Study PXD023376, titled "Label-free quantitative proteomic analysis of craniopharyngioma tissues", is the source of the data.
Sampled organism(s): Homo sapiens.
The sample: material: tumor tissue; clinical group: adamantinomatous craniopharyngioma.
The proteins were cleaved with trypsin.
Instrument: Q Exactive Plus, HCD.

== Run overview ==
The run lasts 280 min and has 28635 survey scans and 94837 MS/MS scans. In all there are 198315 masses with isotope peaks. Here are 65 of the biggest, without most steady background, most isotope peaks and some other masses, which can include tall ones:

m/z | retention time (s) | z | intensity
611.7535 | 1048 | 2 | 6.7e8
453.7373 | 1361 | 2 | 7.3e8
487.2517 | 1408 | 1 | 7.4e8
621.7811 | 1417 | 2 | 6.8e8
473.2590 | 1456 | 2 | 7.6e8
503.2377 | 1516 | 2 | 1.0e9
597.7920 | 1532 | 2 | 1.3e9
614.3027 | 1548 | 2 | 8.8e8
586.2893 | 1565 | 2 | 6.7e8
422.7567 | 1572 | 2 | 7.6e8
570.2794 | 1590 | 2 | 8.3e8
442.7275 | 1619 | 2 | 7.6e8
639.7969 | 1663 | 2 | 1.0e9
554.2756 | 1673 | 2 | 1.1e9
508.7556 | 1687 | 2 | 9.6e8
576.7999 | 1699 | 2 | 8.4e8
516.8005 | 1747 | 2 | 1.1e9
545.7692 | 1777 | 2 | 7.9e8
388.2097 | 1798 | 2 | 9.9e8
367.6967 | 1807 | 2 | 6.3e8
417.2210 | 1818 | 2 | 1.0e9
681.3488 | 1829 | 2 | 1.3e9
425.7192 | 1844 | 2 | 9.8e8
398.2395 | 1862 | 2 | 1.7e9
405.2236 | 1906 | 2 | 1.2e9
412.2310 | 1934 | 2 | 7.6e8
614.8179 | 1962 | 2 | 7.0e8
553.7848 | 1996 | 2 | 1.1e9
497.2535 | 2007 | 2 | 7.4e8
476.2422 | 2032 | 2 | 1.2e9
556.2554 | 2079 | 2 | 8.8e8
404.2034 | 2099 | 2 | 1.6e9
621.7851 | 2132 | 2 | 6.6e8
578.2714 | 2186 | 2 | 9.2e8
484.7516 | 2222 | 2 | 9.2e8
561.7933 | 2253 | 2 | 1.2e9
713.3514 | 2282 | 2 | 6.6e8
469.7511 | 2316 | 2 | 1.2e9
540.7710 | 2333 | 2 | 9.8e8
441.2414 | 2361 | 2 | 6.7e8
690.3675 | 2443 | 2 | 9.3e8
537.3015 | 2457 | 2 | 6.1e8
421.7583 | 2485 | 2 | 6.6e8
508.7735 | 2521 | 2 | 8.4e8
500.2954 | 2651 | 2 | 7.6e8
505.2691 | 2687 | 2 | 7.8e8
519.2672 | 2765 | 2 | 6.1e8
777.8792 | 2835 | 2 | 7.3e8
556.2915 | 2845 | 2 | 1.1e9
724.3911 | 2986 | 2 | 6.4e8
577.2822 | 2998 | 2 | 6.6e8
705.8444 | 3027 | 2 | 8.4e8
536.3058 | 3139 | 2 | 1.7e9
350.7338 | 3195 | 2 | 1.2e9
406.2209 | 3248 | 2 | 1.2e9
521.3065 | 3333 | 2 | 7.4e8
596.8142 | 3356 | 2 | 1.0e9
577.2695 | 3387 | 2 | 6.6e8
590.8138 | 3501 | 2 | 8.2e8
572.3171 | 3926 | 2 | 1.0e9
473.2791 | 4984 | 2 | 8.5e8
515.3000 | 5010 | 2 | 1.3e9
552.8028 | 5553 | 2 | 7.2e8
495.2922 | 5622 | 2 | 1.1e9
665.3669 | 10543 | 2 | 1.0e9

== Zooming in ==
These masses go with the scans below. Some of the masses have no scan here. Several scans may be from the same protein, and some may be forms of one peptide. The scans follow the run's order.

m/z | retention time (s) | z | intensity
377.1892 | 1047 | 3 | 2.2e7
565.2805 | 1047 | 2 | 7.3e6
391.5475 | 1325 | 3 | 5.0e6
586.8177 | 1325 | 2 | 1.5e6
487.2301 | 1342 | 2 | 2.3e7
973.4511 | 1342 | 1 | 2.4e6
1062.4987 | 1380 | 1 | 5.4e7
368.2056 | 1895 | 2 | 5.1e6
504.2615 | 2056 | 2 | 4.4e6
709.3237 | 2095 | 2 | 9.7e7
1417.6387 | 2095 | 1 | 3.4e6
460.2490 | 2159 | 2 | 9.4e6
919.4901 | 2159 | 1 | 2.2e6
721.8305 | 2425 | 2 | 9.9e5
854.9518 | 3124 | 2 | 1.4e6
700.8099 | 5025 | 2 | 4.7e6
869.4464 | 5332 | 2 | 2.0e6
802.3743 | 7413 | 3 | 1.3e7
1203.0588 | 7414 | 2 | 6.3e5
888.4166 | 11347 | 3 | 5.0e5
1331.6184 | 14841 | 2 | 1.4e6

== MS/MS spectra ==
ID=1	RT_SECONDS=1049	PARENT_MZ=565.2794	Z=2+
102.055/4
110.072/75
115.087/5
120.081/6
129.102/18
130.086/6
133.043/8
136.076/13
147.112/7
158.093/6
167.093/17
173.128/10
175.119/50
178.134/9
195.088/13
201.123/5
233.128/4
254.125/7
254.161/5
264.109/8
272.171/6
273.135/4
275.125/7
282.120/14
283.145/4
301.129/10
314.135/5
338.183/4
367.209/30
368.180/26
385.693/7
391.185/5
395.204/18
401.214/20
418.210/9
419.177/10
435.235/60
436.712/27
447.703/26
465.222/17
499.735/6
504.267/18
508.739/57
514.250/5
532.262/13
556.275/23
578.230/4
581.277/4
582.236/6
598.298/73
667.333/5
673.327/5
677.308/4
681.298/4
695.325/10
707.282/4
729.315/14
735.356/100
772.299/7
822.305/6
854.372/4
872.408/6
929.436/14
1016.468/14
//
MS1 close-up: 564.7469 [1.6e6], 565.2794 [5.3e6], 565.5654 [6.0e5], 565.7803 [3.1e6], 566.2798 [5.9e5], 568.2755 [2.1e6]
Interpreted peaks: 110.072 (imm(H)); 136.076 (imm(Y)); 158.093 (y1-17); 167.093 (internal GH-28); 173.128 (a2); 175.119 (y1); 195.088 (internal GH); 201.123 (b2); 264.109 (internal SGH-18); 273.135 (internal HY-28); 275.125 (internal HH); 282.120 (internal SGH); 301.129 (internal HY); 338.183 (y2); 367.209 (a4); 368.180 (y5^2+); 395.204 (b4); 418.210 (y3-17); 419.177 (internal SGHH); 435.235 (y3); 436.712 (y6^2+); 465.222 (y7^2+); 499.735 (y8-18^2+); 504.267 (a5); 508.739 (y8^2+); 514.250 (b5-18); 532.262 (b5); 556.275 (prec-18^2+); 581.277 (y4-17); 598.298 (y4); 667.333 (a6); 677.308 (b6-18); 695.325 (b6); 735.356 (y5); 872.408 (y6); 929.436 (y7); 1016.468 (y8)
Top hit: ISGHHYPYR
Reliability: 0.99
Could also be: none
Protein: V-set and immunoglobulin domain-containing protein 8 (VSIG8, P0DPA2)

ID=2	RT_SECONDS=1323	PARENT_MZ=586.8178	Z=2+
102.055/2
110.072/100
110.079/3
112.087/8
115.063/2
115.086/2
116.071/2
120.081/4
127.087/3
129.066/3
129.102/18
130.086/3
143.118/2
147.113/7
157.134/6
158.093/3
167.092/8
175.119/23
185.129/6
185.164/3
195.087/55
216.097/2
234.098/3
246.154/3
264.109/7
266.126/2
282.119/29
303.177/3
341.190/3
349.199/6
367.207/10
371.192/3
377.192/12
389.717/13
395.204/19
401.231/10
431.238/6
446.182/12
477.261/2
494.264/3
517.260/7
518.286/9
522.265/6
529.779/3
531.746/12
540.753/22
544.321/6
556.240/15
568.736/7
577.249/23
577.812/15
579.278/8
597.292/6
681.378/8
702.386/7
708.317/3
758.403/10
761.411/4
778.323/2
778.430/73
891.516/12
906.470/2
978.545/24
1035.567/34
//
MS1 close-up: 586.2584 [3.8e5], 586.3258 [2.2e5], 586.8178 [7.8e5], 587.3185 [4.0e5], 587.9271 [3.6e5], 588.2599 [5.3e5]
Interpreted peaks: 110.072 (imm(H)); 112.087 (imm(R-17)); 158.093 (y1-17); 167.092 (a2); 175.119 (y1); 195.087 (b2); 264.109 (b3-18); 282.119 (b3); 303.177 (y2); 341.190 (y5^2+); 367.207 (a4); 377.192 (b4-18); 389.717 (y6^2+); 395.204 (b4); 431.238 (y3); 518.286 (y9^2+); 544.321 (y4); 577.812 (prec-18^2+); 681.378 (y5); 761.411 (y6-17); 778.430 (y6); 891.516 (y7); 978.545 (y8); 1035.567 (y9)
Top hit: HGSLPHLQQR
Reliability: 0.99
Could also be: none
Protein: V-set and immunoglobulin domain-containing protein 8 (VSIG8, P0DPA2)

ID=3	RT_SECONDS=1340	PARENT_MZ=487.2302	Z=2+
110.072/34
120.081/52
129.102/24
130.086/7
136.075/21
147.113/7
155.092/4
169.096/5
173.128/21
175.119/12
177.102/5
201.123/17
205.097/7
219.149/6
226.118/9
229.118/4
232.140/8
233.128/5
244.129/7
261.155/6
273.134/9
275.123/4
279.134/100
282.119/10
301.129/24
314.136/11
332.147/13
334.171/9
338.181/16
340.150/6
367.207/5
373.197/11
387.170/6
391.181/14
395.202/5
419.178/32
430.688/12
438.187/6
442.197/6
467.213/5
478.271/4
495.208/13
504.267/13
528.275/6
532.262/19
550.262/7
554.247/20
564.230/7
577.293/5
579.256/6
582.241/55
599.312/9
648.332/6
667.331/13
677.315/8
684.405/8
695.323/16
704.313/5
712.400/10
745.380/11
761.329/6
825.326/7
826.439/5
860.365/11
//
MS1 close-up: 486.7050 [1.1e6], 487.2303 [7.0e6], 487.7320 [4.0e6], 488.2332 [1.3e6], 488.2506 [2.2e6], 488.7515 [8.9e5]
Against scan 1, this peptide measures about 156.10 Da lighter. Recurring here: that scan's b2, b4, b5 and b6. Moved by the same mass, divided by the ion's charge: scan 1's y3 to 279.134 (y2 here), y4 to 442.197 (y3 here), y5 to 579.256 (y4 here), y7^2+ to 387.170 (y6^2+ here), y8 to 860.365 (y7 here).
Interpreted peaks: 110.072 (imm(H)); 136.075 (imm(Y)); 173.128 (a2); 201.123 (b2); 279.134 (y2); 282.119 (internal SGH); 332.147 (internal GHH); 367.207 (a4); 387.170 (y6^2+); 395.202 (b4); 419.178 (internal SGHH); 430.688 (y7^2+); 438.187 (internal HHY); 442.197 (y3); 495.208 (internal GHHY); 504.267 (a5); 532.262 (b5); 579.256 (y4); 667.331 (a6); 677.315 (b6-18); 695.323 (b6); 860.365 (y7)
Top hit: ISGHHYPY
Reliability: 0.95
Could also be: none
Protein: V-set and immunoglobulin domain-containing protein 8 (VSIG8, P0DPA2)

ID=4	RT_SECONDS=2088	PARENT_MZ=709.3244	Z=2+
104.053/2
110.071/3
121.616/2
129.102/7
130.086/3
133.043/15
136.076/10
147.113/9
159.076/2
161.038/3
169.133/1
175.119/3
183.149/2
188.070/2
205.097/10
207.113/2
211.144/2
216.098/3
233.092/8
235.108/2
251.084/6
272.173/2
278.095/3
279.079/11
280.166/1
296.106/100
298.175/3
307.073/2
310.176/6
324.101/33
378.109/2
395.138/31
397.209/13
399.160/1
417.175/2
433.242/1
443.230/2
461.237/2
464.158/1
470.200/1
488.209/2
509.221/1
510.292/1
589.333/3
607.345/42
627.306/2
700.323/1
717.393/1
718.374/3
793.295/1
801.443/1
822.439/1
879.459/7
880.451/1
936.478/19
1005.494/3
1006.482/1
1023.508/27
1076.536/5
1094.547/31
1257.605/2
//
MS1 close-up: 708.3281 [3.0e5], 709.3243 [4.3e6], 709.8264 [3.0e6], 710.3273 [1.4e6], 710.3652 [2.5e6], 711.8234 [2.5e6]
Interpreted peaks: 129.102 (y1-18); 130.086 (y1-17); 133.043 (a1); 136.076 (imm(Y)); 147.113 (y1); 159.076 (internal AS); 183.149 (internal PL-28); 207.113 (internal YA-28); 211.144 (internal PL); 216.098 (internal SQ); 235.108 (internal YA); 280.166 (internal PLS-18); 296.106 (a2); 298.175 (internal PLS); 310.176 (y2); 324.101 (b2); 395.138 (b3); 397.209 (y3); 461.237 (internal PLSY); 464.158 (b4-18); 510.292 (y4); 589.333 (y5-18); 607.345 (y5); 700.323 (prec-18^2+); 717.393 (y6-18); 718.374 (y6-17); 793.295 (b8-18); 822.439 (y7); 879.459 (y8); 936.478 (y9); 1005.494 (y10-18); 1006.482 (y10-17); 1023.508 (y10); 1076.536 (y11-18); 1094.547 (y11); 1257.605 (y12)
Top hit: C(+57.02)YASGGSQPLSYK
Reliability: 0.99
Could also be: none
Protein: V-set and immunoglobulin domain-containing protein 8 (VSIG8, P0DPA2)

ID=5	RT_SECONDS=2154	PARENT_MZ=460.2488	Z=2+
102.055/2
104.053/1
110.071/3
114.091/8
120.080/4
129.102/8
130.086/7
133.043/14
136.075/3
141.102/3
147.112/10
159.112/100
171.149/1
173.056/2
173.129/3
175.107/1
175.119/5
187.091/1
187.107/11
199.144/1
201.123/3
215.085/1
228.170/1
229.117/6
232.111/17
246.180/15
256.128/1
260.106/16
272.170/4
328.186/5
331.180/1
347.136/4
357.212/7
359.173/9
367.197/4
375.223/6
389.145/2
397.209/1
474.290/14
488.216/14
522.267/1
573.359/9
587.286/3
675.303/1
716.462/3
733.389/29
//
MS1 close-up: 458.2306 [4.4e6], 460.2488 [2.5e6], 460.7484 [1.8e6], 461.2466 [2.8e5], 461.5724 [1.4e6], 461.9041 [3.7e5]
Interpreted peaks: 102.055 (imm(E)); 129.102 (y1-18); 130.086 (y1-17); 133.043 (imm(C(cam))); 147.112 (y1); 159.112 (a2); 171.149 (internal VV-28); 187.107 (b2); 199.144 (internal VV); 201.123 (internal VE-28); 228.170 (y2-18); 229.117 (internal VE); 232.111 (internal VC(+57.02)-28); 246.180 (y2); 260.106 (internal VC(+57.02)); 328.186 (internal VVE); 347.136 (b3); 357.212 (y3-18); 359.173 (internal VC(+57.02)V); 367.197 (y6^2+); 375.223 (y3); 474.290 (y4); 488.216 (internal C(+57.02)VVE); 573.359 (y5); 733.389 (y6)
Top hit: SVC(+57.02)VVEVK
Reliability: 0.99
Could also be: none
Protein: V-set and immunoglobulin domain-containing protein 8 (VSIG8, P0DPA2)

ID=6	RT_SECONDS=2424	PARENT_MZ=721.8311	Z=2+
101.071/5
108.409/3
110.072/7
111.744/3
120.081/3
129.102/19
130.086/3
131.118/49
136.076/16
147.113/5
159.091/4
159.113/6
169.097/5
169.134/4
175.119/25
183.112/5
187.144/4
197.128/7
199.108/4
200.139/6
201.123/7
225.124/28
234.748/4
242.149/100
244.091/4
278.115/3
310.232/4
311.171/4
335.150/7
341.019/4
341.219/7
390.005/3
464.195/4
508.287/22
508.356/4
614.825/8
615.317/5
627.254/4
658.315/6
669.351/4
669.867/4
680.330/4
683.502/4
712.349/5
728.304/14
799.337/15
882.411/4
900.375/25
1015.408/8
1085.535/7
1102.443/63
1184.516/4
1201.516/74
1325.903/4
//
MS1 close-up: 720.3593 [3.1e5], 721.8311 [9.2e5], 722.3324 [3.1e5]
Interpreted peaks: 101.071 (imm(Q)); 136.076 (imm(Y)); 175.119 (y1); 225.124 (b2-17); 242.149 (b2); 335.150 (y2); 341.219 (b3); 464.195 (y3); 627.254 (y4); 728.304 (y5); 799.337 (y6); 900.375 (y7); 1015.408 (y8); 1102.443 (y9); 1201.516 (y10)
Top hit: LQVSDTATYEC(+57.02)R
Reliability: 0.99
Could also be: none
Protein: V-set and immunoglobulin domain-containing protein 8 (VSIG8, P0DPA2)

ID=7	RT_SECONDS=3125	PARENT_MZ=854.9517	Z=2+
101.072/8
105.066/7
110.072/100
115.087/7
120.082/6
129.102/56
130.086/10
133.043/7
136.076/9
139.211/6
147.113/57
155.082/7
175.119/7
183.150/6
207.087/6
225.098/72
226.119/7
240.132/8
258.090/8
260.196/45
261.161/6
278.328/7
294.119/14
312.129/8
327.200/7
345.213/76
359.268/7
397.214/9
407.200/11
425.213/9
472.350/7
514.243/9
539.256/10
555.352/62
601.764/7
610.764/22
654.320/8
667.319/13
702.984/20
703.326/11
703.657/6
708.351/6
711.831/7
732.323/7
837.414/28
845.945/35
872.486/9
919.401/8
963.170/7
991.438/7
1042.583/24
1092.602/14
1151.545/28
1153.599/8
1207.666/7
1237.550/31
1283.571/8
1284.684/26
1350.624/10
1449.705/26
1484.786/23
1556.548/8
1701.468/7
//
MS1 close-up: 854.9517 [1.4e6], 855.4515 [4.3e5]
Interpreted peaks: 101.072 (imm(Q)); 110.072 (imm(H)); 129.102 (y1-18); 130.086 (y1-17); 147.113 (y1); 207.087 (b2-18); 225.098 (b2); 260.196 (y2); 294.119 (b3-18); 312.129 (b3); 359.268 (y3); 407.200 (b4-18); 425.213 (b4); 472.350 (y4); 539.256 (b5); 610.764 (b12-17^2+); 667.319 (b6); 837.414 (b8); 845.945 (prec-18^2+); 872.486 (y8); 1042.583 (y10); 1153.599 (y11-17); 1237.550 (b12); 1284.684 (y12); 1350.624 (b13); 1449.705 (b14); 1484.786 (y14)
Top hit: HSSINQGLNNGDLVLK
Reliability: 0.99
Could also be: none
Protein: V-set and immunoglobulin domain-containing protein 8 (VSIG8, P0DPA2)

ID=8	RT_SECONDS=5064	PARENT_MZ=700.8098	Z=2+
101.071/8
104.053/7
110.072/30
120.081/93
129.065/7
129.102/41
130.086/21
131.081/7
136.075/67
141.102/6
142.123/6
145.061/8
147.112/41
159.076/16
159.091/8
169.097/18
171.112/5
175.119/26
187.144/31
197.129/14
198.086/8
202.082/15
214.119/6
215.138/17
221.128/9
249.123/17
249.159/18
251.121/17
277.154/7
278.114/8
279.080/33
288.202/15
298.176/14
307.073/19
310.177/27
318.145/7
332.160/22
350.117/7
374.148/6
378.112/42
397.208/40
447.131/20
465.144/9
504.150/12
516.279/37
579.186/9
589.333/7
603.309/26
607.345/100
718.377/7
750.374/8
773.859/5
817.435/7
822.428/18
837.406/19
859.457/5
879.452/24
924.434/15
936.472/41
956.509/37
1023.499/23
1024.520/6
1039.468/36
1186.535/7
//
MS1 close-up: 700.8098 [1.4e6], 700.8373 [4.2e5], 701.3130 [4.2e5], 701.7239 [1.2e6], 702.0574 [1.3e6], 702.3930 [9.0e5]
Compared with scan 4, the neutral mass is about 17.03 Da lighter. The peaks in common include scan 4's y1, y2, y3, y5, y7, y8, y9 and y10. Shifted by that mass: scan 4's b2 to 307.073, b3 to 378.112.
Interpreted peaks: 101.071 (imm(Q)); 129.102 (y1-18); 130.086 (y1-17); 131.081 (internal AS-28); 136.075 (imm(Y)); 145.061 (internal SG); 147.112 (y1); 159.076 (internal AS); 202.082 (internal SGG); 279.080 (a2); 298.176 (internal PLS); 307.073 (b2); 310.177 (y2); 350.117 (a3); 378.112 (b3); 397.208 (y3); 447.131 (b4-18); 465.144 (b4); 504.150 (b5-18); 579.186 (b6); 589.333 (y5-18); 607.345 (y5); 718.377 (y6-17); 822.428 (y7); 879.452 (y8); 936.472 (y9); 1023.499 (y10)
Top hit: C(+39.99)YASGGSQPLSYK
Reliability: 0.75
Could also be: none
Protein: V-set and immunoglobulin domain-containing protein 8 (VSIG8, P0DPA2), if the peptide is right

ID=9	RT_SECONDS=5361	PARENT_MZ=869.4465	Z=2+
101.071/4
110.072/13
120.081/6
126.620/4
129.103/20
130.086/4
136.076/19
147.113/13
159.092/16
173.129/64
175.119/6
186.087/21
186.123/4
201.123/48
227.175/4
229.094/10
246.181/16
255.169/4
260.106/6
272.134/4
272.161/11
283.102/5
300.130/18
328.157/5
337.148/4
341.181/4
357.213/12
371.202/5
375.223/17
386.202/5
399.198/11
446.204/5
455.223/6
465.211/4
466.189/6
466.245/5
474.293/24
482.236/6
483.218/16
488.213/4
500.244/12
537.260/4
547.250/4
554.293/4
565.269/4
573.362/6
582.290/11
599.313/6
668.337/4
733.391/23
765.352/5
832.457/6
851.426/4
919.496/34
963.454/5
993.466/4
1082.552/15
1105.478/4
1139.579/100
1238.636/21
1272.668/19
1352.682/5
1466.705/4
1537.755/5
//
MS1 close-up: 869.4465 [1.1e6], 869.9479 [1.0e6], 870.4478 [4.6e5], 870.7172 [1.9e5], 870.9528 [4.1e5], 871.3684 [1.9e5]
Against scan 5, the neutral mass is about 818.40 Da heavier. The peaks in common include scan 5's y1, y2, y3, y4, y5 and y6.
Interpreted peaks: 129.103 (y1-18); 130.086 (y1-17); 136.076 (imm(Y)); 147.113 (y1); 173.129 (a2); 186.087 (internal AN); 201.123 (b2); 229.094 (internal NN); 246.181 (y2); 260.106 (internal VC(+57.02)); 272.161 (b3); 300.130 (internal ANN); 357.213 (y3-18); 375.223 (y3); 386.202 (b4); 399.198 (internal VANN); 446.204 (internal SVC(+57.02)V); 474.293 (y4); 482.236 (b5-18); 483.218 (b5-17); 488.213 (internal C(+57.02)VVE); 500.244 (b5); 573.362 (y5); 582.290 (b6-17); 599.313 (b6); 668.337 (y12-17^2+); 733.391 (y6); 832.457 (y7); 919.496 (y8); 1082.552 (y9); 1139.579 (y10); 1238.636 (y11); 1352.682 (y12); 1466.705 (y13); 1537.755 (y14)
Top hit: TVANNVGYSVC(+57.02)VVEVK
Reliability: 0.99
Could also be: none
Protein: V-set and immunoglobulin domain-containing protein 8 (VSIG8, P0DPA2)

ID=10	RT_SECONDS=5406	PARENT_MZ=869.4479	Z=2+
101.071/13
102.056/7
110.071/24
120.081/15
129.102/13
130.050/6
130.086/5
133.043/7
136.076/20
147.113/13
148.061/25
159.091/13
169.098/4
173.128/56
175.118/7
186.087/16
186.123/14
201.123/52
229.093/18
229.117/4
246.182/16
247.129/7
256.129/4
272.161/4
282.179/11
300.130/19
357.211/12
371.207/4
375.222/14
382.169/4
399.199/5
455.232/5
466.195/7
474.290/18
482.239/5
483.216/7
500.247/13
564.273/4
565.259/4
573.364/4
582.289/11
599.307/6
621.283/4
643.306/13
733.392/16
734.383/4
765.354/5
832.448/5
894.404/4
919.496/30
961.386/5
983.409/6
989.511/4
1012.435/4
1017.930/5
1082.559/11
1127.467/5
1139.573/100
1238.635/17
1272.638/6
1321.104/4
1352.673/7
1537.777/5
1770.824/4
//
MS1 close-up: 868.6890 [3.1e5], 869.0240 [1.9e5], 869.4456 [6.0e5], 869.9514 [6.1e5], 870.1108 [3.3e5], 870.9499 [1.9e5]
Same precursor as scan 9. The peaks in common include scan 9's y6, y7, y8, y9, y10, y11, y12 and y14.
Interpreted peaks: 102.056 (imm(E)); 129.102 (y1-18); 130.086 (y1-17); 133.043 (imm(C(cam))); 136.076 (imm(Y)); 147.113 (y1); 173.128 (a2); 186.087 (internal AN); 201.123 (b2); 229.093 (internal NN); 229.117 (internal VE); 246.182 (y2); 272.161 (b3); 300.130 (internal ANN); 357.211 (y3-18); 375.222 (y3); 399.199 (internal VANN); 474.290 (y4); 482.239 (b5-18); 483.216 (b5-17); 500.247 (b5); 573.364 (y5); 582.289 (b6-17); 599.307 (b6); 733.392 (y6); 832.448 (y7); 919.496 (y8); 1082.559 (y9); 1139.573 (y10); 1238.635 (y11); 1352.673 (y12); 1537.777 (y14)
Top hit: TVANNVGYSVC(+57.02)VVEVK
Reliability: 0.99
Could also be: none
Protein: V-set and immunoglobulin domain-containing protein 8 (VSIG8, P0DPA2)

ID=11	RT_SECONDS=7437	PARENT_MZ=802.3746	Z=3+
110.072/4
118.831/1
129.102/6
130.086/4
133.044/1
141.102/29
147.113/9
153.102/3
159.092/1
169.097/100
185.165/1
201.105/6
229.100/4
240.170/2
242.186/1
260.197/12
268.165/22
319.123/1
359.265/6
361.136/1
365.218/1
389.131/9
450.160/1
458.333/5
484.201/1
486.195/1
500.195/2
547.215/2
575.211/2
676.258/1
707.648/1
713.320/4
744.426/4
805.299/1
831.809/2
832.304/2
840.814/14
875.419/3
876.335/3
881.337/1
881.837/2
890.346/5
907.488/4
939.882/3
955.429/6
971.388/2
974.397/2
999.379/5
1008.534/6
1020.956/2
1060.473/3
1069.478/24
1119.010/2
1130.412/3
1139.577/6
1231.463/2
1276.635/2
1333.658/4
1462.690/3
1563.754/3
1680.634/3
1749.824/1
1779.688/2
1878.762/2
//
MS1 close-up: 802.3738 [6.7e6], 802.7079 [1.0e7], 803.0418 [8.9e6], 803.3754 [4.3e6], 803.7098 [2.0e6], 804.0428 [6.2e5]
Interpreted peaks: 110.072 (imm(H)); 129.102 (y1-18); 130.086 (y1-17); 133.044 (imm(C(cam))); 141.102 (a2); 147.113 (y1); 159.092 (imm(W)); 169.097 (b2); 201.105 (internal PM-28); 229.100 (internal PM); 240.170 (a3); 242.186 (y2-18); 260.197 (y2); 268.165 (b3); 359.265 (y3); 365.218 (b4); 389.131 (internal PMC(+57.02)); 450.160 (internal YGND); 458.333 (y4); 575.211 (internal PMC(+57.02)W); 676.258 (internal PMC(+57.02)WT); 713.320 (y18^3+); 744.426 (y7); 805.299 (internal PMC(+57.02)WTE); 875.419 (y15^2+); 907.488 (y8); 955.429 (y16^2+); 974.397 (b17^2+); 1008.534 (y9); 1020.956 (y17^2+); 1060.473 (y18-18^2+); 1069.478 (y18^2+); 1119.010 (y19^2+); 1139.577 (y10); 1276.635 (y11); 1333.658 (y12); 1462.690 (y13); 1563.754 (y14); 1749.824 (y15)
Top hit: PAVPMC(+57.02)WTEGHMTYGNDVVLK
Reliability: 0.99
Could also be: none
Protein: V-set and immunoglobulin domain-containing protein 8 (VSIG8, P0DPA2)

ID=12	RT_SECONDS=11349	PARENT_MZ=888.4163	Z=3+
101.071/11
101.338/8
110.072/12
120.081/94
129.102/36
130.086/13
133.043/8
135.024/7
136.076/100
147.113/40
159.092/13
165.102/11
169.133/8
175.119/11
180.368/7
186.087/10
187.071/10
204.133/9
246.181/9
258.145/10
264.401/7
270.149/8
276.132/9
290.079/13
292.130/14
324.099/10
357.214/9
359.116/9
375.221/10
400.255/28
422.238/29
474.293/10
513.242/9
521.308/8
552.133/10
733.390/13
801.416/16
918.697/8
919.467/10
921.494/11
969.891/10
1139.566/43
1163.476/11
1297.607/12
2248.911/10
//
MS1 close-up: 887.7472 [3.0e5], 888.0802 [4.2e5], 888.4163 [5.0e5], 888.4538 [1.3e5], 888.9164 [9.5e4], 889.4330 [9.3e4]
Interpreted peaks: 101.071 (imm(Q)); 129.102 (y1-18); 130.086 (y1-17); 133.043 (imm(C(cam))); 136.076 (imm(Y)); 147.113 (y1); 187.071 (b2); 246.181 (y2); 357.214 (y3-18); 359.116 (b4); 375.221 (y3); 474.293 (y4); 733.390 (y6); 1139.566 (y10)
Top hit: ADDGLYQC(+57.02)TVANNVGYSVC(+57.02)VVEVK selected as M+3
Reliability: 0.60
Could also be: ADDGLYQC(+57.02)TVAN(+0.98)NVGYSVC(+57.02)VVEVK selected as M+2 (prob. 0.10); ADDGLYQC(+57.02)TVANN(+0.98)VGYSVC(+57.02)VVEVK selected as M+2 (prob. 0.10)
Deamidation and a 13C precursor both add about 1 Da.
Protein: V-set and immunoglobulin domain-containing protein 8 (VSIG8, P0DPA2)

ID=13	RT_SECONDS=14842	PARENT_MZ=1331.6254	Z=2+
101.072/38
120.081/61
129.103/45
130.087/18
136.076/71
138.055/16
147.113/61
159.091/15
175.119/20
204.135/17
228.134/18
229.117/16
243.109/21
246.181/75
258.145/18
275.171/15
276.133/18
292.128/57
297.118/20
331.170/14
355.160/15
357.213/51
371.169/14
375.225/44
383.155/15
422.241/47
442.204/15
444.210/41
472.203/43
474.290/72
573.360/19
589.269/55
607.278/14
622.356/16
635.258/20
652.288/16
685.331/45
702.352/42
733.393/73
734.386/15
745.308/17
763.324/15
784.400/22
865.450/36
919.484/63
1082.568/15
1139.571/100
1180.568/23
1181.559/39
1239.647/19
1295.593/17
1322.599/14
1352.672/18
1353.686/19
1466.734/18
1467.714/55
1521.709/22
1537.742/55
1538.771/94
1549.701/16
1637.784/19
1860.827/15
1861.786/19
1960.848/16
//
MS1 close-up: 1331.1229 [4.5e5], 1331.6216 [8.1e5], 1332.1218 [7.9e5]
Interpreted peaks: 101.072 (imm(Q)); 129.103 (y1-18); 130.087 (y1-17); 136.076 (imm(Y)); 147.113 (y1); 229.117 (internal VE); 246.181 (y2); 292.128 (internal YQ); 357.213 (y3-18); 375.225 (y3); 444.210 (a5); 472.203 (b5); 474.290 (y4); 573.360 (y5); 635.258 (b6); 733.393 (y6); 745.308 (b7-18); 763.324 (b7); 919.484 (y8); 1082.568 (y9); 1139.571 (y10); 1352.672 (y12); 1353.686 (y12 iso1); 1466.734 (y13); 1537.742 (y14)
Top hit: ADDGLYQC(+57.02)TVANNVGYSVC(+57.02)VVEVK selected as M+2
Reliability: 0.85
Could also be: ADDGLYQC(+57.02)TVAN(+0.98)NVGYSVC(+57.02)VVEVK selected as M+1 (prob. 0.10)
Deamidation and a 13C precursor both add about 1 Da.
Protein: V-set and immunoglobulin domain-containing protein 8 (VSIG8, P0DPA2)

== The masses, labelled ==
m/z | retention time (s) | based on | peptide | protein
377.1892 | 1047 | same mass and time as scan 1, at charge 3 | ISGHHYPYR | VSIG8
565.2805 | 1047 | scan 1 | ISGHHYPYR | VSIG8
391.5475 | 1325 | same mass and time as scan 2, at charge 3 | HGSLPHLQQR | VSIG8
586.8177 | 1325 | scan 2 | HGSLPHLQQR | VSIG8
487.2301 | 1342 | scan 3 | ISGHHYPY | VSIG8
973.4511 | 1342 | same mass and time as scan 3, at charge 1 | ISGHHYPY | VSIG8
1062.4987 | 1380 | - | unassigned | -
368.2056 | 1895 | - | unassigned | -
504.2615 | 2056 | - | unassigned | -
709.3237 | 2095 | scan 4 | C(+57.02)YASGGSQPLSYK | VSIG8
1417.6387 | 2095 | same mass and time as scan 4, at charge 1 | C(+57.02)YASGGSQPLSYK | VSIG8
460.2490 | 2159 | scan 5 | SVC(+57.02)VVEVK | VSIG8
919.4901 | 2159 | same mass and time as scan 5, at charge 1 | SVC(+57.02)VVEVK | VSIG8
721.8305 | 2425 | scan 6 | LQVSDTATYEC(+57.02)R | VSIG8
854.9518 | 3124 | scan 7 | HSSINQGLNNGDLVLK | VSIG8
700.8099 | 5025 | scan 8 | C(+39.99)YASGGSQPLSYK (uncertain) | VSIG8, if the peptide is right
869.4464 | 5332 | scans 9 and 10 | TVANNVGYSVC(+57.02)VVEVK | VSIG8
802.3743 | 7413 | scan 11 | PAVPMC(+57.02)WTEGHMTYGNDVVLK | VSIG8
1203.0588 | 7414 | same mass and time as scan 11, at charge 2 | PAVPMC(+57.02)WTEGHMTYGNDVVLK | VSIG8
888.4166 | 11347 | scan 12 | ADDGLYQC(+57.02)TVANNVGYSVC(+57.02)VVEVK selected as M+3 (uncertain) | VSIG8
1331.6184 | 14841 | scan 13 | ADDGLYQC(+57.02)TVANNVGYSVC(+57.02)VVEVK selected as M+2 | VSIG8

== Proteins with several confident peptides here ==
- Scans 1, 2, 3, 4, 5, 6, 7, 9, 10, 11, 12 and 13: 10 peptides of V-set and immunoglobulin domain-containing protein 8 (VSIG8, P0DPA2). These scans cover residues 87-96, 116-127, 146-179, 183-191, 212-227 and 232-255 of its 414 residues. Scan 8 may belong here too.